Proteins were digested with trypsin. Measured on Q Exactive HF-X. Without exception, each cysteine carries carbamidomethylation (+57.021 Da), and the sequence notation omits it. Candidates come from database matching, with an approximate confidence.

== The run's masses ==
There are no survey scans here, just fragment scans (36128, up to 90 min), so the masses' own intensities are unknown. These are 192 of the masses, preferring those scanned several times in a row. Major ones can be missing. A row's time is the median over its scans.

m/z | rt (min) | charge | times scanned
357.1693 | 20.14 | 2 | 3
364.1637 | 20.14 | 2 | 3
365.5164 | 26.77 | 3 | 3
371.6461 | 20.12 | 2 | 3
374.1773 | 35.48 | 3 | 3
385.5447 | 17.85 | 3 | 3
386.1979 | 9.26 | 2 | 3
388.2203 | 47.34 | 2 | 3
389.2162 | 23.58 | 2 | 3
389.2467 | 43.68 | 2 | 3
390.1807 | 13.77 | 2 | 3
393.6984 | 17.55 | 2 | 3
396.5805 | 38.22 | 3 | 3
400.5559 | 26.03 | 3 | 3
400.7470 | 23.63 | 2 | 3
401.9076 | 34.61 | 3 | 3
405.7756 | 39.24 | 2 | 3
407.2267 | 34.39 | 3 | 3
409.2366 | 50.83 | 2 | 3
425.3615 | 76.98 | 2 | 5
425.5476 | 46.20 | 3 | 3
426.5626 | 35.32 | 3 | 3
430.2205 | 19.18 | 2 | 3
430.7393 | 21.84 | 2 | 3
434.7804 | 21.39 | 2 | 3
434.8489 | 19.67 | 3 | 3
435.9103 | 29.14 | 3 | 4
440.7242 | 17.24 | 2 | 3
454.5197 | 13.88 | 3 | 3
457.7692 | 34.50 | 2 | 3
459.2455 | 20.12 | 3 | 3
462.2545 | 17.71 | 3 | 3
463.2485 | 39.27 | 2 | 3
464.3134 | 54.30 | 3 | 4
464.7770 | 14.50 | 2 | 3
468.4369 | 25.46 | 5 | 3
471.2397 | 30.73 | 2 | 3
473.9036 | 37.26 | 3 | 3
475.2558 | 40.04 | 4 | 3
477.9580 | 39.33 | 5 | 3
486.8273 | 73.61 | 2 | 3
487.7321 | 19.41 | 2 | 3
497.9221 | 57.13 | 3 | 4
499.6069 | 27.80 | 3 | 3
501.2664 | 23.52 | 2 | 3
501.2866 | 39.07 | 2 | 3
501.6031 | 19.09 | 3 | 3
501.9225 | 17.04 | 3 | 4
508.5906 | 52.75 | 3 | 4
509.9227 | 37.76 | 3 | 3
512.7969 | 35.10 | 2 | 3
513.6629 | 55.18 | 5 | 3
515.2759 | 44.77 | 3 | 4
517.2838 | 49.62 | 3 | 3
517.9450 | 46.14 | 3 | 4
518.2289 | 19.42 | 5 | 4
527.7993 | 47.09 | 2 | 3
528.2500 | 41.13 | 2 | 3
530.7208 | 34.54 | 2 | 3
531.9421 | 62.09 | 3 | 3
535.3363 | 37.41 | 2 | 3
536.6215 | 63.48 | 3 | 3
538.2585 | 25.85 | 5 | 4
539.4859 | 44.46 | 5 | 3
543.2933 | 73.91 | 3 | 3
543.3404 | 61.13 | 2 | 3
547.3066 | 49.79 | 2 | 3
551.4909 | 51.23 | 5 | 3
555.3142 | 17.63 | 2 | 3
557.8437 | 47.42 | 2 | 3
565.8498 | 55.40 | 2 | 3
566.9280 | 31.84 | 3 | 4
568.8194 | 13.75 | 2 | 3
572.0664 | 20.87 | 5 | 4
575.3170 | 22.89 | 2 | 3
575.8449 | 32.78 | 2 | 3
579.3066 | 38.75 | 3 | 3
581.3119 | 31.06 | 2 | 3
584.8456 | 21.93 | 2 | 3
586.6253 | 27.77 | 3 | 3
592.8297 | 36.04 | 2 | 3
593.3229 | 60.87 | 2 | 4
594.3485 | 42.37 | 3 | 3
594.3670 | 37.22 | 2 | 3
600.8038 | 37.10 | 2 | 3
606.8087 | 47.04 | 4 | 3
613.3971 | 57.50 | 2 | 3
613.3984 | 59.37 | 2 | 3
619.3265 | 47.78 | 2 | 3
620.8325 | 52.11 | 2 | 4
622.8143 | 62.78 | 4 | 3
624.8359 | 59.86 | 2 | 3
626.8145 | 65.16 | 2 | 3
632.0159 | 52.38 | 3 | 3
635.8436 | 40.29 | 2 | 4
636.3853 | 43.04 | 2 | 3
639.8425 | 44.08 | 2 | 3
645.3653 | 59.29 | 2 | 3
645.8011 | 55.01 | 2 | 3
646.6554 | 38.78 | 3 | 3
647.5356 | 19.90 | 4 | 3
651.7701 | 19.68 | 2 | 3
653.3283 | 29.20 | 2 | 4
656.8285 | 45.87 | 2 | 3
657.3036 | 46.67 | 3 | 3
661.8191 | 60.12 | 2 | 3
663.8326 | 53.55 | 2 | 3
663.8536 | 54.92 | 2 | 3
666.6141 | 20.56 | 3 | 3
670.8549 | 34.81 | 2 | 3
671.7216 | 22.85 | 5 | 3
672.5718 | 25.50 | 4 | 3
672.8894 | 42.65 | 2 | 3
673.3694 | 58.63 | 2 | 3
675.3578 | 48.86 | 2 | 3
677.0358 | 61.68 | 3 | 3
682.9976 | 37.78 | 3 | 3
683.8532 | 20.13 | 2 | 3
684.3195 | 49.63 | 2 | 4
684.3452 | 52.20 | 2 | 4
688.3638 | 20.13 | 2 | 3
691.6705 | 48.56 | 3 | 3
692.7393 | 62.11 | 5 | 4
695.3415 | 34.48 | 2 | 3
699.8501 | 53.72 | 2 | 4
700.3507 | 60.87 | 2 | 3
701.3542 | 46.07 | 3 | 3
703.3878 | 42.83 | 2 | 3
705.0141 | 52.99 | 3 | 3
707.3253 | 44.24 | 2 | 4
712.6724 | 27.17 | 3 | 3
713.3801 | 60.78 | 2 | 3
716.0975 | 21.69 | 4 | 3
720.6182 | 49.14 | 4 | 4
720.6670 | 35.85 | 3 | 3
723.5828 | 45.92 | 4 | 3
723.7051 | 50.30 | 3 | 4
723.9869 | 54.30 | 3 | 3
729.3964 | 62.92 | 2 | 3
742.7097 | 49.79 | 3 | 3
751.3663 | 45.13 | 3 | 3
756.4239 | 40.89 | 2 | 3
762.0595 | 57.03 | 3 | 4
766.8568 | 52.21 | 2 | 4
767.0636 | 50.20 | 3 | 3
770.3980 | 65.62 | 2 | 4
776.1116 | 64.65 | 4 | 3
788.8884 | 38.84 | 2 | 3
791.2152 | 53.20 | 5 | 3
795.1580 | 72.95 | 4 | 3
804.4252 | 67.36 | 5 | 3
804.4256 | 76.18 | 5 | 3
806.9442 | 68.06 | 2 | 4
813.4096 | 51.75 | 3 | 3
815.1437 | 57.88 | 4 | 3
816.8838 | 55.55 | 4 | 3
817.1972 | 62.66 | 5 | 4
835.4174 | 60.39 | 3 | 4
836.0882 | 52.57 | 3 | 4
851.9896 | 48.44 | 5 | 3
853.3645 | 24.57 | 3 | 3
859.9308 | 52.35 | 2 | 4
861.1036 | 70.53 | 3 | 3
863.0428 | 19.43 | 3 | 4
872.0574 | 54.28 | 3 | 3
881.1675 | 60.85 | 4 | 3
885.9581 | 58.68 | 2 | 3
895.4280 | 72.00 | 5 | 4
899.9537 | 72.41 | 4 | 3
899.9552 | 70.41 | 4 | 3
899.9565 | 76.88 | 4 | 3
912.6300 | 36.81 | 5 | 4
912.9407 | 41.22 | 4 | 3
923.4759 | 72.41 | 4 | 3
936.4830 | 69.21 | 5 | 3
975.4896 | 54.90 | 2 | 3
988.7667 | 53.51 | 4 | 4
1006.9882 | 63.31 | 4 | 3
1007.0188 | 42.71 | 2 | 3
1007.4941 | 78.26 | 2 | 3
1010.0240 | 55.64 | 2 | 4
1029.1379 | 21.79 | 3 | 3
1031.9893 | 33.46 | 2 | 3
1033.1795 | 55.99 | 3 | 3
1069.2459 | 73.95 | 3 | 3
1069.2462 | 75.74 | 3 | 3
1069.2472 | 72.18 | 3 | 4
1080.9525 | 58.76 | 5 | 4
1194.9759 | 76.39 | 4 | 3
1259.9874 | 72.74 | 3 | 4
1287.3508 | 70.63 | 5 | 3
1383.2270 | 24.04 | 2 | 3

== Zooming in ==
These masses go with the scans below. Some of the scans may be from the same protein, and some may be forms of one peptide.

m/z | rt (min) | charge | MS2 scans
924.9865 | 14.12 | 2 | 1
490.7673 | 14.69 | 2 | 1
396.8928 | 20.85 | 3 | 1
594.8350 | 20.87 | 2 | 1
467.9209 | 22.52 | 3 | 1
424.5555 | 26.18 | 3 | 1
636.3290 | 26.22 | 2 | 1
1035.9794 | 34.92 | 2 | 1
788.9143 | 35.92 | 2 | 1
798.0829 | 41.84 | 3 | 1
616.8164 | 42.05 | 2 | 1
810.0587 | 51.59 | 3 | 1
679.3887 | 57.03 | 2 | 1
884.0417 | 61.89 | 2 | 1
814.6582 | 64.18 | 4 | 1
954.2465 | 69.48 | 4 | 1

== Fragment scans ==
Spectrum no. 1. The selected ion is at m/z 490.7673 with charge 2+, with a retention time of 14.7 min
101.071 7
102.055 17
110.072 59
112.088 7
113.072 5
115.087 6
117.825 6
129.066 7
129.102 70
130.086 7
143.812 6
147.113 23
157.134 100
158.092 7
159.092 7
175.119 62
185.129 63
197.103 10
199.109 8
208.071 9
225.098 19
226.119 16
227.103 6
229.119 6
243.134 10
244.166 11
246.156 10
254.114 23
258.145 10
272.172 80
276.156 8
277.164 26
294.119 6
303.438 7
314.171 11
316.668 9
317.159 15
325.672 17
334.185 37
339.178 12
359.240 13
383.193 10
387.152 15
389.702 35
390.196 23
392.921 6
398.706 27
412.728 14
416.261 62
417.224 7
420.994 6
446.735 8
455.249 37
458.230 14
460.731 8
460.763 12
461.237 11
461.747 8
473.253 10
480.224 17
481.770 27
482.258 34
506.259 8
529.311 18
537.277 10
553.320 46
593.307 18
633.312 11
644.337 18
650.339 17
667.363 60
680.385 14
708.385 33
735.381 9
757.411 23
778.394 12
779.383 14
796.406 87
What each peak is: 102.055 [immonium E]; 110.072 [immonium H]; 112.088 [immonium R-NH3]; 157.134 [a2]; 158.092 [y1-NH3]; 175.119 [y1]; 185.129 [b2]; 243.134 [int LE]; 246.156 [y2]; 277.164 [y5++]; 314.171 [b3]; 325.672 [y6-NH3++]; 334.185 [y6++]; 359.240 [y3]; 389.702 [y7-H2O++]; 390.196 [y7-NH3++]; 398.706 [y7++]; 416.261 [y4]; 446.735 [y8-NH3++]; 455.249 [y8++]; 482.258 [precursor-NH3++]; 553.320 [y5]; 650.339 [y6-NH3]; 667.363 [y6]; 735.381 [b7]; 778.394 [y7-H2O]; 779.383 [y7-NH3]; 796.406 [y7]
Best candidate: ALENHGLAR
ID confidence: 0.99

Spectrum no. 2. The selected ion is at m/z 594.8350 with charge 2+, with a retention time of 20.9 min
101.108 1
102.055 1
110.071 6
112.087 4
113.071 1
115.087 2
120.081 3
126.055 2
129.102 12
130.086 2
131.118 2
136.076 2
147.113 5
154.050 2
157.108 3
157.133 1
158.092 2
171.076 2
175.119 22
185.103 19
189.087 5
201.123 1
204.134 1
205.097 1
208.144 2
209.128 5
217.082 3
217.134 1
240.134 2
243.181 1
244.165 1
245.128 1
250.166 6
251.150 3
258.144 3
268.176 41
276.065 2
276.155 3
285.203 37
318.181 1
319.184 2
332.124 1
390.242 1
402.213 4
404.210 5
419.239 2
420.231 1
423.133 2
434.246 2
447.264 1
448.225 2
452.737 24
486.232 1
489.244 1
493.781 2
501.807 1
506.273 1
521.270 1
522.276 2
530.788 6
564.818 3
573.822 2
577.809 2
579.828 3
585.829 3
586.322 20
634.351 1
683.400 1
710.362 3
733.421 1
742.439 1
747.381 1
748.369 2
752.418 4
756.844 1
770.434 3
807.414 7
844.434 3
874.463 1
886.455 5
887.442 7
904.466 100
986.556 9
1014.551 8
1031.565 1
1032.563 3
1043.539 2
What each peak is: 101.108 [a1]; 112.087 [immonium R-NH3]; 120.081 [immonium F]; 157.108 [y1-H2O]; 158.092 [y1-NH3]; 175.119 [y1]; 205.097 [int GF]; 217.134 [int PF-CO]; 245.128 [int PF]; 268.176 [b2-NH3]; 285.203 [b2]; 402.213 [y3-NH3]; 404.210 [y7++]; 419.239 [y3]; 434.246 [b8++]; 452.737 [y8++]; 486.232 [int PPGFS]; 489.244 [y4-NH3]; 506.273 [y4]; 522.276 [y9-NH3++]; 530.788 [y9++]; 585.829 [precursor-H2O++]; 586.322 [precursor-NH3++]; 683.400 [b6]; 710.362 [y6]; 742.439 [a7]; 752.418 [b7-H2O]; 770.434 [b7]; 807.414 [y7]; 886.455 [y8-H2O]; 887.442 [y8-NH3]; 904.466 [y8]; 986.556 [a9]; 1014.551 [b9]; 1043.539 [y9-NH3]
Best candidate: KRPPGFSPFR
ID confidence: 0.99

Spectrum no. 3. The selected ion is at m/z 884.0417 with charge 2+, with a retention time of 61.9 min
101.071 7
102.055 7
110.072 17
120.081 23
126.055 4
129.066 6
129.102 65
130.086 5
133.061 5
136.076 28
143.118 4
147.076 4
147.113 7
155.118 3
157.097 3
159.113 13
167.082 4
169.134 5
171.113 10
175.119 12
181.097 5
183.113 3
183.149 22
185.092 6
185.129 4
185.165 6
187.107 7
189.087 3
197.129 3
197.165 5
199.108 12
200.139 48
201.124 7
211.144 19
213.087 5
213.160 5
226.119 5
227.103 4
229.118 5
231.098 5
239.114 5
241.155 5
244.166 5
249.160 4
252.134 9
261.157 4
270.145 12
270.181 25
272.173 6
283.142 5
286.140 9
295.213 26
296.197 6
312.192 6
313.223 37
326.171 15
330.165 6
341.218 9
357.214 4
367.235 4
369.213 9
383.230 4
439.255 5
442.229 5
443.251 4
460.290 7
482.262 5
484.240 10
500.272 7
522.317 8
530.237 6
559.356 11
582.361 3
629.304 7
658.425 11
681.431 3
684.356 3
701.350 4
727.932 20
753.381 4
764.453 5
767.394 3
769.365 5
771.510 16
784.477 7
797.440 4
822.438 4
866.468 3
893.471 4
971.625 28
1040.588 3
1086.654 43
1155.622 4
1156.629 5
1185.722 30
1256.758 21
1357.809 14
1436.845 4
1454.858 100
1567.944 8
What each peak is: 143.118 [int AV-CO]; 171.113 [int AV]; 175.119 [y1]; 181.097 [int PT-H2O]; 183.113 [b2-NH3]; 183.149 [int LP-CO]; 185.129 [int LA]; 185.165 [int LV-CO]; 199.108 [int PT]; 200.139 [b2]; 201.124 [int SL]; 211.144 [int LP]; 213.160 [int LV]; 252.134 [int PTA-H2O]; 270.145 [int PTA]; 286.140 [int AVD]; 295.213 [b3-H2O]; 296.197 [b3-NH3]; 312.192 [int LPT]; 313.223 [b3]; 369.213 [int PTAV]; 383.230 [int LPTA]; 460.290 [y4]; 484.240 [int PTAVD]; 559.356 [y5]; 582.361 [b6]; 658.425 [y6]; 681.431 [b7]; 727.932 [y14++]; 771.510 [y7]; 784.477 [y15++]; 866.468 [b9-NH3]; 971.625 [y9]; 1086.654 [y10]; 1185.722 [y11]; 1256.758 [y12]; 1357.809 [y13]; 1436.845 [y14-H2O]; 1454.858 [y14]; 1567.944 [y15]
Best candidate: AKLPTAVDSLLVVTLAR
ID confidence: 0.99

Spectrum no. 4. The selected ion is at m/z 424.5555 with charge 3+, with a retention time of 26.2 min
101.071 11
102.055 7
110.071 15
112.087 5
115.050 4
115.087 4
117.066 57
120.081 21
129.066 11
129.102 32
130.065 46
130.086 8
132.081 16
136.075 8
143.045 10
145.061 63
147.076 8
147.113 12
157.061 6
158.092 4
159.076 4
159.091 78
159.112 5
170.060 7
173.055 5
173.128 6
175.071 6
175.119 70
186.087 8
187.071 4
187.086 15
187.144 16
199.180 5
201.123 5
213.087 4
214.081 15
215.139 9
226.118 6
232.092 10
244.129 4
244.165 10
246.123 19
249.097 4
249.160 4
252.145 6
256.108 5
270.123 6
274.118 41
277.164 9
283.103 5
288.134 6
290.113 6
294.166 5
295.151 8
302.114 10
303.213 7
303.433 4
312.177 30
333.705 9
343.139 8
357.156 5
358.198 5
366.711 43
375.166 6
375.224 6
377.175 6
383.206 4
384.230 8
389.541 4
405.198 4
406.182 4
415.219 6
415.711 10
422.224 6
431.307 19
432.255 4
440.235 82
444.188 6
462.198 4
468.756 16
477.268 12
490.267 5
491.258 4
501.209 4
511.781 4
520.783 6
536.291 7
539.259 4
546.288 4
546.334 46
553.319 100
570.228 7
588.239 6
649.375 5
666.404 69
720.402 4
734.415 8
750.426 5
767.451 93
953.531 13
What each peak is: 101.071 [immonium Q]; 110.071 [immonium H]; 112.087 [immonium R-NH3]; 117.066 [a2]; 145.061 [b2]; 147.076 [int SS-CO]; 157.061 [int SS-H2O]; 158.092 [y1-NH3]; 159.091 [immonium W]; 175.071 [int SS]; 175.119 [y1]; 187.144 [int TL-CO]; 214.081 [b3-H2O]; 215.139 [int TL]; 232.092 [b3]; 246.123 [int SW-CO]; 256.108 [int SW-H2O]; 270.123 [int WT-H2O]; 274.118 [int SW]; 277.164 [y4++]; 288.134 [int WT]; 294.166 [y2-H2O]; 295.151 [y2-NH3]; 312.177 [y2]; 333.705 [y5++]; 357.156 [int SWT-H2O]; 375.166 [int SWT]; 375.224 [y6-H2O++]; 384.230 [y6++]; 422.224 [y3-H2O]; 440.235 [y3]; 462.198 [int SSWT]; 468.756 [y7-NH3++]; 477.268 [y7++]; 511.781 [y8-H2O++]; 520.783 [y8++]; 536.291 [y4-NH3]; 553.319 [y4]; 588.239 [b6-H2O]; 649.375 [y5-NH3]; 666.404 [y5]; 750.426 [y6-NH3]; 767.451 [y6]; 953.531 [y7]
Best candidate: SGSSWTLIQHR
ID confidence: 0.99

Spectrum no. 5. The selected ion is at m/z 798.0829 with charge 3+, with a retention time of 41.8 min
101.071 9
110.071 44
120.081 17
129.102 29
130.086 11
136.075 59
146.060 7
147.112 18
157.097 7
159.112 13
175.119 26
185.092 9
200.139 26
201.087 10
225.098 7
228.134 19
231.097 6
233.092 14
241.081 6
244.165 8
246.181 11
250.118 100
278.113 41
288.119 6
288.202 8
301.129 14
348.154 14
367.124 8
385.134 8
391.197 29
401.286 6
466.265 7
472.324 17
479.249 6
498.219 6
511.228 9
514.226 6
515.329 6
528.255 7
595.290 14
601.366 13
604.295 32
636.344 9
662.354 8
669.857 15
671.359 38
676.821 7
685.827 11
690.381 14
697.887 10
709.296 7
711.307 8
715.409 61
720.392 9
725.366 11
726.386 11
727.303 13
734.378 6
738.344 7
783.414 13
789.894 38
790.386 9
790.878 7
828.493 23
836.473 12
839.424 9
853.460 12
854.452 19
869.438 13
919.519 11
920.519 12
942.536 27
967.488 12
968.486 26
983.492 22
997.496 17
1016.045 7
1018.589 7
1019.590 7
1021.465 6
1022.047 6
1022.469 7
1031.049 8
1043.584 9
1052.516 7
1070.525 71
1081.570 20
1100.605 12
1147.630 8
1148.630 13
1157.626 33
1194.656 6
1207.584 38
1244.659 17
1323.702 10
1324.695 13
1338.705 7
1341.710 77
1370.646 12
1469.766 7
What each peak is: 101.071 [immonium Q]; 136.075 [immonium Y]; 157.097 [int PS-CO]; 175.119 [y1]; 185.092 [int PS]; 200.139 [int NI-CO]; 201.087 [int EA]; 228.134 [int NI]; 250.118 [a2]; 278.113 [b2]; 288.202 [y2]; 391.197 [b3]; 401.286 [y3]; 472.324 [y4]; 514.226 [int PSGGTN]; 601.366 [y5]; 662.354 [y13-H2O++]; 671.359 [y13++]; 715.409 [y6]; 726.386 [y14-H2O++]; 783.414 [y15-NH3++]; 828.493 [y7]; 839.424 [b14++]; 942.536 [y8]; 1043.584 [y9]; 1100.605 [y10]; 1157.626 [y11]; 1244.659 [y12]; 1323.702 [y13-H2O]; 1324.695 [y13-NH3]; 1341.710 [y13]; 1469.766 [y14]
Best candidate: NYIEK[+162.0528]IQPSGGTNINEALLR
ID confidence: 0.90

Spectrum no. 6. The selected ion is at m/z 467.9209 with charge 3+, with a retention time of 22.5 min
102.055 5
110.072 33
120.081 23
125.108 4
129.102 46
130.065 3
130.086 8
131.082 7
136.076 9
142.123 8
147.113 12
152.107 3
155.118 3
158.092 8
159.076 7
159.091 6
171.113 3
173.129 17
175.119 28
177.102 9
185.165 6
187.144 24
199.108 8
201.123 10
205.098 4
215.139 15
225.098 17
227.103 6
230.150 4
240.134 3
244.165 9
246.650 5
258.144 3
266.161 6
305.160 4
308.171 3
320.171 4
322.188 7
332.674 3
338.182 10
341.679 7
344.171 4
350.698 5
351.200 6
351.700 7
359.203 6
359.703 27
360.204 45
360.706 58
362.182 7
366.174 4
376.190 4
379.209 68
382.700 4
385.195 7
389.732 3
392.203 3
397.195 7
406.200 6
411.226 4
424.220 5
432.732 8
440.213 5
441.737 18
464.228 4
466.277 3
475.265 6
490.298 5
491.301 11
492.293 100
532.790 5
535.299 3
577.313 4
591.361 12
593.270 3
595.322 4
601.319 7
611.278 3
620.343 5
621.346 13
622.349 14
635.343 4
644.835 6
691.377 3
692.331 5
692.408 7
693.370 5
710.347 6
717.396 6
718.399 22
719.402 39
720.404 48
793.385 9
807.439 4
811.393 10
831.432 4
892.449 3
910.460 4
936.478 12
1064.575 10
What each peak is: 102.055 [immonium E]; 110.072 [immonium H]; 120.081 [immonium F]; 158.092 [y1-NH3]; 171.113 [int LG]; 173.129 [a2]; 175.119 [y1]; 177.102 [int GF-CO]; 201.123 [b2]; 205.098 [int GF]; 225.098 [int SH]; 230.150 [int KE-CO]; 240.134 [int KE-H2O]; 246.650 [y4++]; 258.144 [int KE]; 266.161 [int HK]; 305.160 [y2-NH3]; 320.171 [b3-H2O]; 322.188 [y2]; 338.182 [b3]; 362.182 [y3-NH3]; 379.209 [y3]; 397.195 [b7-H2O++]; 406.200 [b7++]; 466.277 [b4]; 475.265 [y4-NH3]; 492.293 [y4]; 532.790 [y9++]; 577.313 [b5-H2O]; 591.361 [y5]; 595.322 [b5]; 601.319 [y10++]; 644.835 [y11++]; 692.331 [b6-H2O]; 692.408 [y6]; 710.347 [b6]; 793.385 [b7-H2O]; 807.439 [y7]; 811.393 [b7]; 892.449 [b8-H2O]; 910.460 [b8]; 936.478 [y8]; 1064.575 [y9]
Best candidate: LSHKEDTVLGFR
ID confidence: 0.99

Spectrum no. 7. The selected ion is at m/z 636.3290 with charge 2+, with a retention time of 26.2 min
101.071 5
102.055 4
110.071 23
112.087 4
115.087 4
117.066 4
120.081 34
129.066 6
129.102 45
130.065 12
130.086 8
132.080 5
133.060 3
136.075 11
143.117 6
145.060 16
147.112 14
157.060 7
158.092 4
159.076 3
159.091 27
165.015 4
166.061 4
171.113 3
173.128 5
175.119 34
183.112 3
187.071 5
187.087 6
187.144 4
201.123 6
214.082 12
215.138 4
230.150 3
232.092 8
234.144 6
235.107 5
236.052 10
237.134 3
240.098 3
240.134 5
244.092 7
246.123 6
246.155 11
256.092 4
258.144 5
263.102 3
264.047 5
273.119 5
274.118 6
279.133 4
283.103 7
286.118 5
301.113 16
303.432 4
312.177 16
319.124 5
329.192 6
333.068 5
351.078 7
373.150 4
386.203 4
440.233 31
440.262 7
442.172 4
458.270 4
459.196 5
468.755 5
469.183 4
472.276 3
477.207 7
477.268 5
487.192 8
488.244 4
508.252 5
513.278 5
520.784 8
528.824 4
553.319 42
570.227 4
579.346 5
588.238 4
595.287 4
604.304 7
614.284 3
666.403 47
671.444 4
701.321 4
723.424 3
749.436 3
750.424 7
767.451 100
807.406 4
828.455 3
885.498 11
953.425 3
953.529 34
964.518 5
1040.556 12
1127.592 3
The same neutral mass as scan 4, in a different charge state and at about the same time. Shared peaks include scan 4's y2, y3, y4, y5, y6, y7, y7++ and y8++.
What each peak is: 101.071 [immonium Q]; 110.071 [immonium H]; 112.087 [immonium R-NH3]; 117.066 [a2]; 145.060 [b2]; 158.092 [y1-NH3]; 159.091 [immonium W]; 175.119 [y1]; 187.144 [int TL-CO]; 214.082 [b3-H2O]; 215.138 [int TL]; 232.092 [b3]; 246.123 [int SW-CO]; 274.118 [int SW]; 301.113 [b4-H2O]; 312.177 [y2]; 319.124 [b4]; 440.233 [y3]; 468.755 [y7-NH3++]; 477.268 [y7++]; 487.192 [b5-H2O]; 520.784 [y8++]; 553.319 [y4]; 588.238 [b6-H2O]; 666.403 [y5]; 701.321 [b7-H2O]; 749.436 [y6-H2O]; 750.424 [y6-NH3]; 767.451 [y6]; 953.529 [y7]; 1040.556 [y8]; 1127.592 [y9]
Best candidate: SGSSWTLIQHR
ID confidence: 0.99

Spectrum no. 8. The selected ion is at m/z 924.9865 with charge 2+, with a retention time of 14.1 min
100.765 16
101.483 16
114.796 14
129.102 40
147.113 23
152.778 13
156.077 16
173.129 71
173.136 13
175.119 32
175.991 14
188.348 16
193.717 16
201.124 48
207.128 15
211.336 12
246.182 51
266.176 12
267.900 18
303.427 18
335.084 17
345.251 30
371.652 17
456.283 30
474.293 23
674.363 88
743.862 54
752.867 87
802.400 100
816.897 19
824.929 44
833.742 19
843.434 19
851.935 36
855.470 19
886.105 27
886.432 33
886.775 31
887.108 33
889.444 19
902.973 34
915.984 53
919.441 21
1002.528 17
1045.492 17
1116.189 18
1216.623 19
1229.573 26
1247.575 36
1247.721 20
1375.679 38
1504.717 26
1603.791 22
What each peak is: 129.102 [y1-H2O]; 147.113 [y1]; 173.129 [a2]; 201.124 [b2]; 246.182 [y2]; 345.251 [y3]; 456.283 [y4-H2O]; 474.293 [y4]; 743.862 [b14-H2O++]; 752.867 [b14++]; 802.400 [b15++]; 824.929 [y15++]; 851.935 [b16++]; 915.984 [precursor-H2O++]; 1045.492 [b10]; 1229.573 [b12-H2O]; 1375.679 [b13]; 1504.717 [b14]; 1603.791 [b15]
Best candidate: TVTNADGRTETTKEVVK
ID confidence: 0.90

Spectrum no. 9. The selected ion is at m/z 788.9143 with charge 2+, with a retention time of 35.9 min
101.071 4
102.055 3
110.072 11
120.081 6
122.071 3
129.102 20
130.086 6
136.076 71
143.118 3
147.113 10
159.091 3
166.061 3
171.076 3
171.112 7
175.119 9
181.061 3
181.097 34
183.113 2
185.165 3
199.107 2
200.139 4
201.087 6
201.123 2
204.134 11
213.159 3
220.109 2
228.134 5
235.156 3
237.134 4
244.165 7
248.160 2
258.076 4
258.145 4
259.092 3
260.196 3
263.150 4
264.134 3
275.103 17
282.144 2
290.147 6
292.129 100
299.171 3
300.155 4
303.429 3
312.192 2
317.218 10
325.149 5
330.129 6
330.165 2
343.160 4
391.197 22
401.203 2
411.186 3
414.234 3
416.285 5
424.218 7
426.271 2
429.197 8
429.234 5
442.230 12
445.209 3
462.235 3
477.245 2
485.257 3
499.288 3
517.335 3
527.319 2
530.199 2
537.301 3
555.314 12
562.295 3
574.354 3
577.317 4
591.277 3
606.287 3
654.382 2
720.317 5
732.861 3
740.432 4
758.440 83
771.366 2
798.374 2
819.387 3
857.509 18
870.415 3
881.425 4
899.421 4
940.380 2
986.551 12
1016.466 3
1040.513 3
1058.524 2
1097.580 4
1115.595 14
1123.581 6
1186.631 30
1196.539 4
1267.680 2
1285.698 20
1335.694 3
What each peak is: 101.071 [immonium Q]; 102.055 [immonium E]; 129.102 [y1-H2O]; 130.086 [y1-NH3]; 136.076 [immonium Y]; 143.118 [int VA-CO]; 147.113 [y1]; 171.112 [int VA]; 183.113 [int TV-H2O]; 185.165 [int VI-CO]; 200.139 [int QV-CO]; 201.087 [int AE]; 201.123 [int TV]; 204.134 [y2]; 213.159 [int VI]; 228.134 [int QV]; 258.145 [int GTV]; 259.092 [int EE]; 264.134 [a2]; 275.103 [b2-NH3]; 282.144 [int VAE-H2O]; 292.129 [b2]; 299.171 [int QVA]; 300.155 [int VAE]; 317.218 [y3]; 330.129 [int AEE]; 343.160 [int PSGT]; 391.197 [b3]; 416.285 [y4]; 429.197 [int VAEE]; 442.230 [int PSGTV]; 445.209 [b4-NH3]; 462.235 [b4]; 517.335 [y5]; 555.314 [int PSGTVI]; 574.354 [y6]; 591.277 [b5]; 720.317 [b6]; 740.432 [y8-H2O]; 758.440 [y8]; 819.387 [b7]; 857.509 [y9]; 899.421 [b8-NH3]; 986.551 [y10]; 1097.580 [y11-H2O]; 1115.595 [y11]; 1186.631 [y12]; 1267.680 [y13-H2O]; 1285.698 [y13]
Best candidate: YQVAEEVPSGTVIGK
ID confidence: 0.99

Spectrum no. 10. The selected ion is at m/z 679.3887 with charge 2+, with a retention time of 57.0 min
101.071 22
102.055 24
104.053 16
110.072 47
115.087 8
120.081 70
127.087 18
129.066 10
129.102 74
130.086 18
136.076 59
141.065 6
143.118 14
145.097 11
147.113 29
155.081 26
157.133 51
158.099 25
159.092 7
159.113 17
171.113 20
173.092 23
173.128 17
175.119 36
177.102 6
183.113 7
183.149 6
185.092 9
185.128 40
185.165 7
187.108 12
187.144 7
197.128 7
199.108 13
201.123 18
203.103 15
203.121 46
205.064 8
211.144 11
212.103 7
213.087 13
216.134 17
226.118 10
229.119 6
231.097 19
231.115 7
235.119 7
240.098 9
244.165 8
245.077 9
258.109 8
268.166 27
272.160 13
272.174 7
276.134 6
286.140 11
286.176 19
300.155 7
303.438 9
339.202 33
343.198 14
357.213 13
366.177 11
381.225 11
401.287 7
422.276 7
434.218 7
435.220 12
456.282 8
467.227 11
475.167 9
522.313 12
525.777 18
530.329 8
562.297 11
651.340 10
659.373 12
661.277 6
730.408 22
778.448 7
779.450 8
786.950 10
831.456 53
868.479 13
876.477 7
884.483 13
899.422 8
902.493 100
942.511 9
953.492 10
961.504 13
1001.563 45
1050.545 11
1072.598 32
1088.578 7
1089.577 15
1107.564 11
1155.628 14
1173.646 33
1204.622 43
What each peak is: 102.055 [immonium E]; 157.133 [a2]; 175.119 [y1]; 185.128 [b2]; 268.166 [b3-H2O]; 272.160 [int TAV]; 286.176 [b3]; 339.202 [b4-H2O]; 343.198 [int TAVA]; 357.213 [b4]; 401.287 [y3]; 456.282 [b5]; 530.329 [y4]; 659.373 [y5]; 730.408 [y6]; 831.456 [y7]; 884.483 [y8-H2O]; 902.493 [y8]; 1001.563 [y9]; 1072.598 [y10]; 1155.628 [y11-H2O]; 1173.646 [y11]
Best candidate: AITAVATAEELLR
ID confidence: 0.99

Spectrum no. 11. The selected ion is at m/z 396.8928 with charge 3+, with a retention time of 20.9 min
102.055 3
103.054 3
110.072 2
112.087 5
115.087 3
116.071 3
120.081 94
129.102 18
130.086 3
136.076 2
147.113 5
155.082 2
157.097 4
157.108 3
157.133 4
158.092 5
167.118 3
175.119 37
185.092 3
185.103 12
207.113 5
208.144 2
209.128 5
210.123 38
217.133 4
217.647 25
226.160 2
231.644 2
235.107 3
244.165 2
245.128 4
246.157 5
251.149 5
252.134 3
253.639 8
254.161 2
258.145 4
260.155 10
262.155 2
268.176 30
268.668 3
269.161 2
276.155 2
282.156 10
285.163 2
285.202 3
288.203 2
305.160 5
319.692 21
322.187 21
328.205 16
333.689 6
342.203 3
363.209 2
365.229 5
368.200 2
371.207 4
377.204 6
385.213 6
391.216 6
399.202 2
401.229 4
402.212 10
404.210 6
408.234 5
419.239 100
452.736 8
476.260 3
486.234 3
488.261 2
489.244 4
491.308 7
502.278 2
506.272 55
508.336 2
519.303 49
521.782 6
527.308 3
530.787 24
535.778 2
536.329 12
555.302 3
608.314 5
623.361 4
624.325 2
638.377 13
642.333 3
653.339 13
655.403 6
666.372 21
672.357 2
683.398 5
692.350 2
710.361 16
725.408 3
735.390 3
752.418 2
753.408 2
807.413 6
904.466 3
The same neutral mass as scan 2, in a different charge state and at about the same time. The peaks in common include that scan's y3, y4, y6, y7, y7++, y8, y8++ and y9++.
What each peak is: 112.087 [immonium R-NH3]; 120.081 [immonium F]; 155.082 [int PG]; 157.097 [int SP-CO]; 157.108 [y1-H2O]; 158.092 [y1-NH3]; 175.119 [y1]; 185.092 [int SP]; 207.113 [int FS-CO]; 210.123 [y3++]; 231.644 [b4-NH3++]; 235.107 [int FS]; 245.128 [y4-NH3++]; 252.134 [int PPG]; 253.639 [y4++]; 254.161 [int RP]; 260.155 [b5-NH3++]; 268.176 [b2-NH3]; 268.668 [b5++]; 285.202 [b2]; 305.160 [y2-NH3]; 322.187 [y2]; 333.689 [b6-NH3++]; 342.203 [b6++]; 365.229 [b3-NH3]; 377.204 [b7-NH3++]; 391.216 [precursor-NH3+++]; 399.202 [int PPGF]; 401.229 [y3-H2O]; 402.212 [y3-NH3]; 404.210 [y7++]; 408.234 [int RPPG]; 419.239 [y3]; 452.736 [y8++]; 486.234 [int PPGFS]; 488.261 [y4-H2O]; 489.244 [y4-NH3]; 506.272 [y4]; 508.336 [a5]; 519.303 [b5-NH3]; 521.782 [y9-H2O++]; 530.787 [y9++]; 536.329 [b5]; 653.339 [y5]; 655.403 [a6]; 666.372 [b6-NH3]; 683.398 [b6]; 692.350 [y6-H2O]; 710.361 [y6]; 752.418 [b7-H2O]; 753.408 [b7-NH3]; 807.413 [y7]; 904.466 [y8]
Best candidate: KRPPGFSPFR
ID confidence: 0.99

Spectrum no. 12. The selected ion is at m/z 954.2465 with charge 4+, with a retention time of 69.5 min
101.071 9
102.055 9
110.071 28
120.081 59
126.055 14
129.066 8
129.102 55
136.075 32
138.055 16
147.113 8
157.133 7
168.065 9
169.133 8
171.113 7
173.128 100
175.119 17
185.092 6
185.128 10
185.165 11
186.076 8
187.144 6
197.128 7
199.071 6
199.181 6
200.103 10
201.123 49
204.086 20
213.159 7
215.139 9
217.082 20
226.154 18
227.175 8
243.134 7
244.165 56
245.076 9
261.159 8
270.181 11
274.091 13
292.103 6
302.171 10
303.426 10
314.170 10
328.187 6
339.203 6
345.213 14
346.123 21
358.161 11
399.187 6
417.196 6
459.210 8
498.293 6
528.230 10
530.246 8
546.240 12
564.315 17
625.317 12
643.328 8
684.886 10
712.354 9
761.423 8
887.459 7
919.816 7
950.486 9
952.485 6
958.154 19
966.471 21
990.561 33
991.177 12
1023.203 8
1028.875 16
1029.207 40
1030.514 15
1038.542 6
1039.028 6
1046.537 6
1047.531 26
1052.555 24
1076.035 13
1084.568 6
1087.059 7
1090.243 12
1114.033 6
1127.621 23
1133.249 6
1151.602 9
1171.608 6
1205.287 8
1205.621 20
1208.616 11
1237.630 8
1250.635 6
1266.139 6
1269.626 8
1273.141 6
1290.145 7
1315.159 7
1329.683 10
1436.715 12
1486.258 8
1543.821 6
What each peak is: 101.071 [immonium Q]; 102.055 [immonium E]; 110.071 [immonium H]; 120.081 [immonium F]; 129.102 [y1-H2O]; 147.113 [y1]; 157.133 [int LA-CO]; 173.128 [a2]; 185.128 [int LA]; 185.165 [int LV-CO]; 187.144 [int LT-CO]; 197.128 [int LT-H2O]; 199.071 [int TD-H2O]; 201.123 [b2]; 213.159 [int LV]; 215.139 [int LT]; 217.082 [int TD]; 226.154 [y2-H2O]; 243.134 [int EL]; 244.165 [y2]; 245.076 [int DE]; 261.159 [int LF]; 302.171 [b3]; 314.170 [int ELA]; 328.187 [y3-NH3]; 345.213 [y3]; 346.123 [int TDE]; 358.161 [int DEL]; 399.187 [b4-H2O]; 417.196 [b4]; 459.210 [int LTDE]; 528.230 [b5-H2O]; 546.240 [b5]; 564.315 [y10++]; 684.886 [y12++]; 712.354 [b7-H2O]; 919.816 [y24+++]; 958.154 [y25+++]; 966.471 [y17++]; 990.561 [y9]; 991.177 [y26+++]; 1028.875 [y27+++]; 1029.207 [y27+++ 13C]; 1030.514 [y18++]; 1052.555 [y28+++]; 1087.059 [y19++]; 1090.243 [y29+++]; 1127.621 [y10]; 1133.249 [y30+++]; 1171.608 [y31+++]; 1205.287 [y32+++]; 1205.621 [y32+++ 13C]; 1208.616 [y21++]; 1273.141 [y22++]; 1329.683 [y23++]; 1436.715 [y25++]; 1486.258 [y26++]
Best candidate: SLTDELALVDVLEDKLKGEMMDLQHGSLFLQTPK
ID confidence: 0.99

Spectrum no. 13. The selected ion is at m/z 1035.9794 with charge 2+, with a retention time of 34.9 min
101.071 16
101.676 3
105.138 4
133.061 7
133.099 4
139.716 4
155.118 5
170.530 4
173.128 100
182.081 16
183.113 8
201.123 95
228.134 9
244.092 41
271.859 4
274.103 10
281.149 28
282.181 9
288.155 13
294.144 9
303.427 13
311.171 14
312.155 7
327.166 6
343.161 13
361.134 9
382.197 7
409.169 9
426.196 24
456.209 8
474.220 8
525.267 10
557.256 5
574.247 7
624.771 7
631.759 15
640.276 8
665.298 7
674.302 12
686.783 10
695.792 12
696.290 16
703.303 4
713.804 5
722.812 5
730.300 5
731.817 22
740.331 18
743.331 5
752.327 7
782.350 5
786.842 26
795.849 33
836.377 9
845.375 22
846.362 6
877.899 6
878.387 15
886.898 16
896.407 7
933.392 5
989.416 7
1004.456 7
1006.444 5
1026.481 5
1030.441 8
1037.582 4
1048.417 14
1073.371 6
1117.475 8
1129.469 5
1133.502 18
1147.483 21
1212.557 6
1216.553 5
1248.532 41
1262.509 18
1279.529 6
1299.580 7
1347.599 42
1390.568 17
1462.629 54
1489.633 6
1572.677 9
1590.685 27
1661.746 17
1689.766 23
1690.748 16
What each peak is: 101.071 [immonium Q]; 173.128 [a2]; 182.081 [y1]; 183.113 [b2-H2O]; 201.123 [b2]; 228.134 [int QV]; 244.092 [int DQ]; 274.103 [int SGE]; 281.149 [y2]; 288.155 [b3]; 327.166 [b4-H2O]; 343.161 [int VDQ]; 361.134 [int SGES]; 382.197 [y3]; 456.209 [b5-H2O]; 474.220 [b5]; 624.771 [b12++]; 665.298 [b13-H2O++]; 674.302 [b13++]; 722.812 [b14-H2O++]; 731.817 [b14++]; 786.842 [b15-H2O++]; 795.849 [b15++]; 836.377 [b16-H2O++]; 845.375 [b16++]; 886.898 [b17-H2O++]; 1004.456 [b10]; 1133.502 [b11]; 1248.532 [b12]; 1347.599 [b13]; 1462.629 [b14]; 1572.677 [b15-H2O]; 1590.685 [b15]; 1689.766 [b16]
Best candidate: SISGESGERTEDVDQVTVY
ID confidence: 0.99

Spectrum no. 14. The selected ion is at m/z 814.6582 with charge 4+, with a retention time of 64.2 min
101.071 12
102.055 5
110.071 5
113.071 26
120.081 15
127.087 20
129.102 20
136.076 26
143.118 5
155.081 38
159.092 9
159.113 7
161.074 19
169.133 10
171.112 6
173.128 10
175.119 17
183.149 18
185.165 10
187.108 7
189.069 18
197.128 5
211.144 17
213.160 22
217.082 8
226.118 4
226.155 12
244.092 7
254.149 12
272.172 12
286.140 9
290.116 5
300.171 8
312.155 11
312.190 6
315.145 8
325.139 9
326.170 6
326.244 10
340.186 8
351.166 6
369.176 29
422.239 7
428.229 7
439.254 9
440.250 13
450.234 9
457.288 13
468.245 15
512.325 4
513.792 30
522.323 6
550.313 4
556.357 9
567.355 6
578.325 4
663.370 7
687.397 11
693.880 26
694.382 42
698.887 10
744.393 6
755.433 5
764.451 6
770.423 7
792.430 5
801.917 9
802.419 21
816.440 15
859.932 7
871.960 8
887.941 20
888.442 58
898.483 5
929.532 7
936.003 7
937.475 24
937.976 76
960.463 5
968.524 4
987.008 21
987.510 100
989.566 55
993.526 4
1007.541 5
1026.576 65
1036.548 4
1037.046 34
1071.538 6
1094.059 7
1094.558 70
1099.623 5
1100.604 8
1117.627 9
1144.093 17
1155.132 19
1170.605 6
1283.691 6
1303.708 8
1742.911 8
What each peak is: 101.071 [immonium Q]; 102.055 [immonium E]; 129.102 [y1-H2O]; 136.076 [immonium Y]; 161.074 [a2]; 189.069 [b2]; 290.116 [b3]; 457.288 [y4]; 513.792 [y9++]; 556.357 [y5]; 687.397 [y6]; 770.423 [y20+++]; 816.440 [y7]; 871.960 [y15++]; 929.532 [y8]; 936.003 [y16++]; 993.526 [y17++]; 1026.576 [y9]; 1155.132 [y20++]; 1742.911 [y15]
Best candidate: GMTDQDGLEPIIDKPLDDYLPLEMVGPRK
ID confidence: 0.90
Probable second peptide in the scan: IVLWQPVAAEYIVK (2+, m/z 814.97): 213.160 [b2]; 326.244 [b3]; 512.325 [b4]; 989.566 [y9]; 1117.627 [y10]; 1303.708 [y11]

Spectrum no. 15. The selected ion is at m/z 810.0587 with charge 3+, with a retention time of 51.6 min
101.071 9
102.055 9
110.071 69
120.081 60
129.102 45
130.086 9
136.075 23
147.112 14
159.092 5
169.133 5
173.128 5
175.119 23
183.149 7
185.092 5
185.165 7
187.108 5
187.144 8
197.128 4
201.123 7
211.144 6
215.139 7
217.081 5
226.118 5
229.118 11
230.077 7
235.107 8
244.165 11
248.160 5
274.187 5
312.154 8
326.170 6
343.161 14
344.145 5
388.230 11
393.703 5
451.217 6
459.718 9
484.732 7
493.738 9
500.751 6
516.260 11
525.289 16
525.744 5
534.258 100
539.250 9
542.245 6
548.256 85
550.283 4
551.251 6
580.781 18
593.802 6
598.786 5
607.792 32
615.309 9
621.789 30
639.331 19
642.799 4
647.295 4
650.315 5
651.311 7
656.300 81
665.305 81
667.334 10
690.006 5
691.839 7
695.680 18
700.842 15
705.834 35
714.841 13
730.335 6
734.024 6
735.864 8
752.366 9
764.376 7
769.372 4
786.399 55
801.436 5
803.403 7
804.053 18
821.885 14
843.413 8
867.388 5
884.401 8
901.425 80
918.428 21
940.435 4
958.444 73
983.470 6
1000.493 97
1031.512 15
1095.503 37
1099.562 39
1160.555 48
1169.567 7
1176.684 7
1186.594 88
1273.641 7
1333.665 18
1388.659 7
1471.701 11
What each peak is: 102.055 [immonium E]; 110.071 [immonium H]; 120.081 [immonium F]; 175.119 [y1]; 187.108 [int SV]; 201.123 [a2]; 229.118 [b2]; 235.107 [int FS]; 274.187 [y2]; 344.145 [b3]; 388.230 [y3]; 393.703 [y6++]; 451.217 [y7++]; 500.751 [y8++]; 525.289 [y4]; 539.250 [b9-H2O++]; 548.256 [b9++]; 550.283 [y9++]; 593.802 [y10++]; 621.789 [b10++]; 639.331 [y5]; 656.300 [b11-H2O++]; 665.305 [b11++]; 667.334 [y11++]; 695.680 [y17+++]; 705.834 [b12-H2O++]; 714.841 [b12++]; 734.024 [y18+++]; 735.864 [y12++]; 764.376 [b13++]; 769.372 [y6-NH3]; 786.399 [y6]; 804.053 [precursor-H2O+++]; 821.885 [b14++]; 843.413 [b7]; 884.401 [y7-NH3]; 901.425 [y7]; 940.435 [b8-H2O]; 958.444 [b8]; 983.470 [y8-NH3]; 1000.493 [y8]; 1095.503 [b9]; 1099.562 [y9]; 1169.567 [y10-NH3]; 1186.594 [y10]; 1333.665 [y11]
Best candidate: LDDLRTEDHFSVVDFNHNVR
ID confidence: 0.99

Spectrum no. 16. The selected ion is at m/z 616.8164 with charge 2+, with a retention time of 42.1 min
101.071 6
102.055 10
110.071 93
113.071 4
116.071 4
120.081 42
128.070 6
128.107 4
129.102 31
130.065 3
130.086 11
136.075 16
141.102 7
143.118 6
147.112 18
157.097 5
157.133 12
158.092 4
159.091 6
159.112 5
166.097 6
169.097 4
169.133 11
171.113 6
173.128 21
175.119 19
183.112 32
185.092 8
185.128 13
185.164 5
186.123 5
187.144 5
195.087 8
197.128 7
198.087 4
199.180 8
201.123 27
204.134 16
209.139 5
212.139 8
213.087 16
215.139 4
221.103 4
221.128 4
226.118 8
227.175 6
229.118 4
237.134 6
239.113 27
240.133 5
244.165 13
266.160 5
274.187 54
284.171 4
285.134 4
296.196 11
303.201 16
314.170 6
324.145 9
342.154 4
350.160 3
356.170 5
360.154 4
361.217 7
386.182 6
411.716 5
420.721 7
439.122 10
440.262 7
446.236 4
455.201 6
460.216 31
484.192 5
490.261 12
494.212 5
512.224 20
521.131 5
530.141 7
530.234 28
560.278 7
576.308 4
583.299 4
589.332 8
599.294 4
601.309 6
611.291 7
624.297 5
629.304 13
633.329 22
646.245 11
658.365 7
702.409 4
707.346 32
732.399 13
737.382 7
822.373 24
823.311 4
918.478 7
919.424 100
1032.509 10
What each peak is: 120.081 [immonium F]; 158.092 [y1-NH3]; 173.128 [a2]; 175.119 [y1]; 183.112 [b2-H2O]; 201.123 [b2]; 274.187 [y2]; 296.196 [b3-H2O]; 360.154 [int PDF]; 446.236 [y4]; 460.216 [y8++]; 560.278 [y5]; 646.245 [int PDFNGD]; 707.346 [y6]; 822.373 [y7]; 919.424 [y8]; 1032.509 [y9]
Best candidate: VTLPDFNGDVR
ID confidence: 0.99

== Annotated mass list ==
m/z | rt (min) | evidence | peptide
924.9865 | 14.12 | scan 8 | TVTNADGRTETTKEVVK
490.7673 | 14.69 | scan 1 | ALENHGLAR
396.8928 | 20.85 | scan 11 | KRPPGFSPFR
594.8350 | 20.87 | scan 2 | KRPPGFSPFR
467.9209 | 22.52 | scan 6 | LSHKEDTVLGFR
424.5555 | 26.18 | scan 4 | SGSSWTLIQHR
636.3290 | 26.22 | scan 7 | SGSSWTLIQHR
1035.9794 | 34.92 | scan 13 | SISGESGERTEDVDQVTVY
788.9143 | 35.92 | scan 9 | YQVAEEVPSGTVIGK
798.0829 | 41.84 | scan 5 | NYIEK[+162.0528]IQPSGGTNINEALLR
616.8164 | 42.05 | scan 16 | VTLPDFNGDVR
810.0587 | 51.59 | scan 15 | LDDLRTEDHFSVVDFNHNVR
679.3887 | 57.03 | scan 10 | AITAVATAEELLR
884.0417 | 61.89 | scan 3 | AKLPTAVDSLLVVTLAR
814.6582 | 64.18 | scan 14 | GMTDQDGLEPIIDKPLDDYLPLEMVGPRK
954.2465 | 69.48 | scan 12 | SLTDELALVDVLEDKLKGEMMDLQHGSLFLQTPK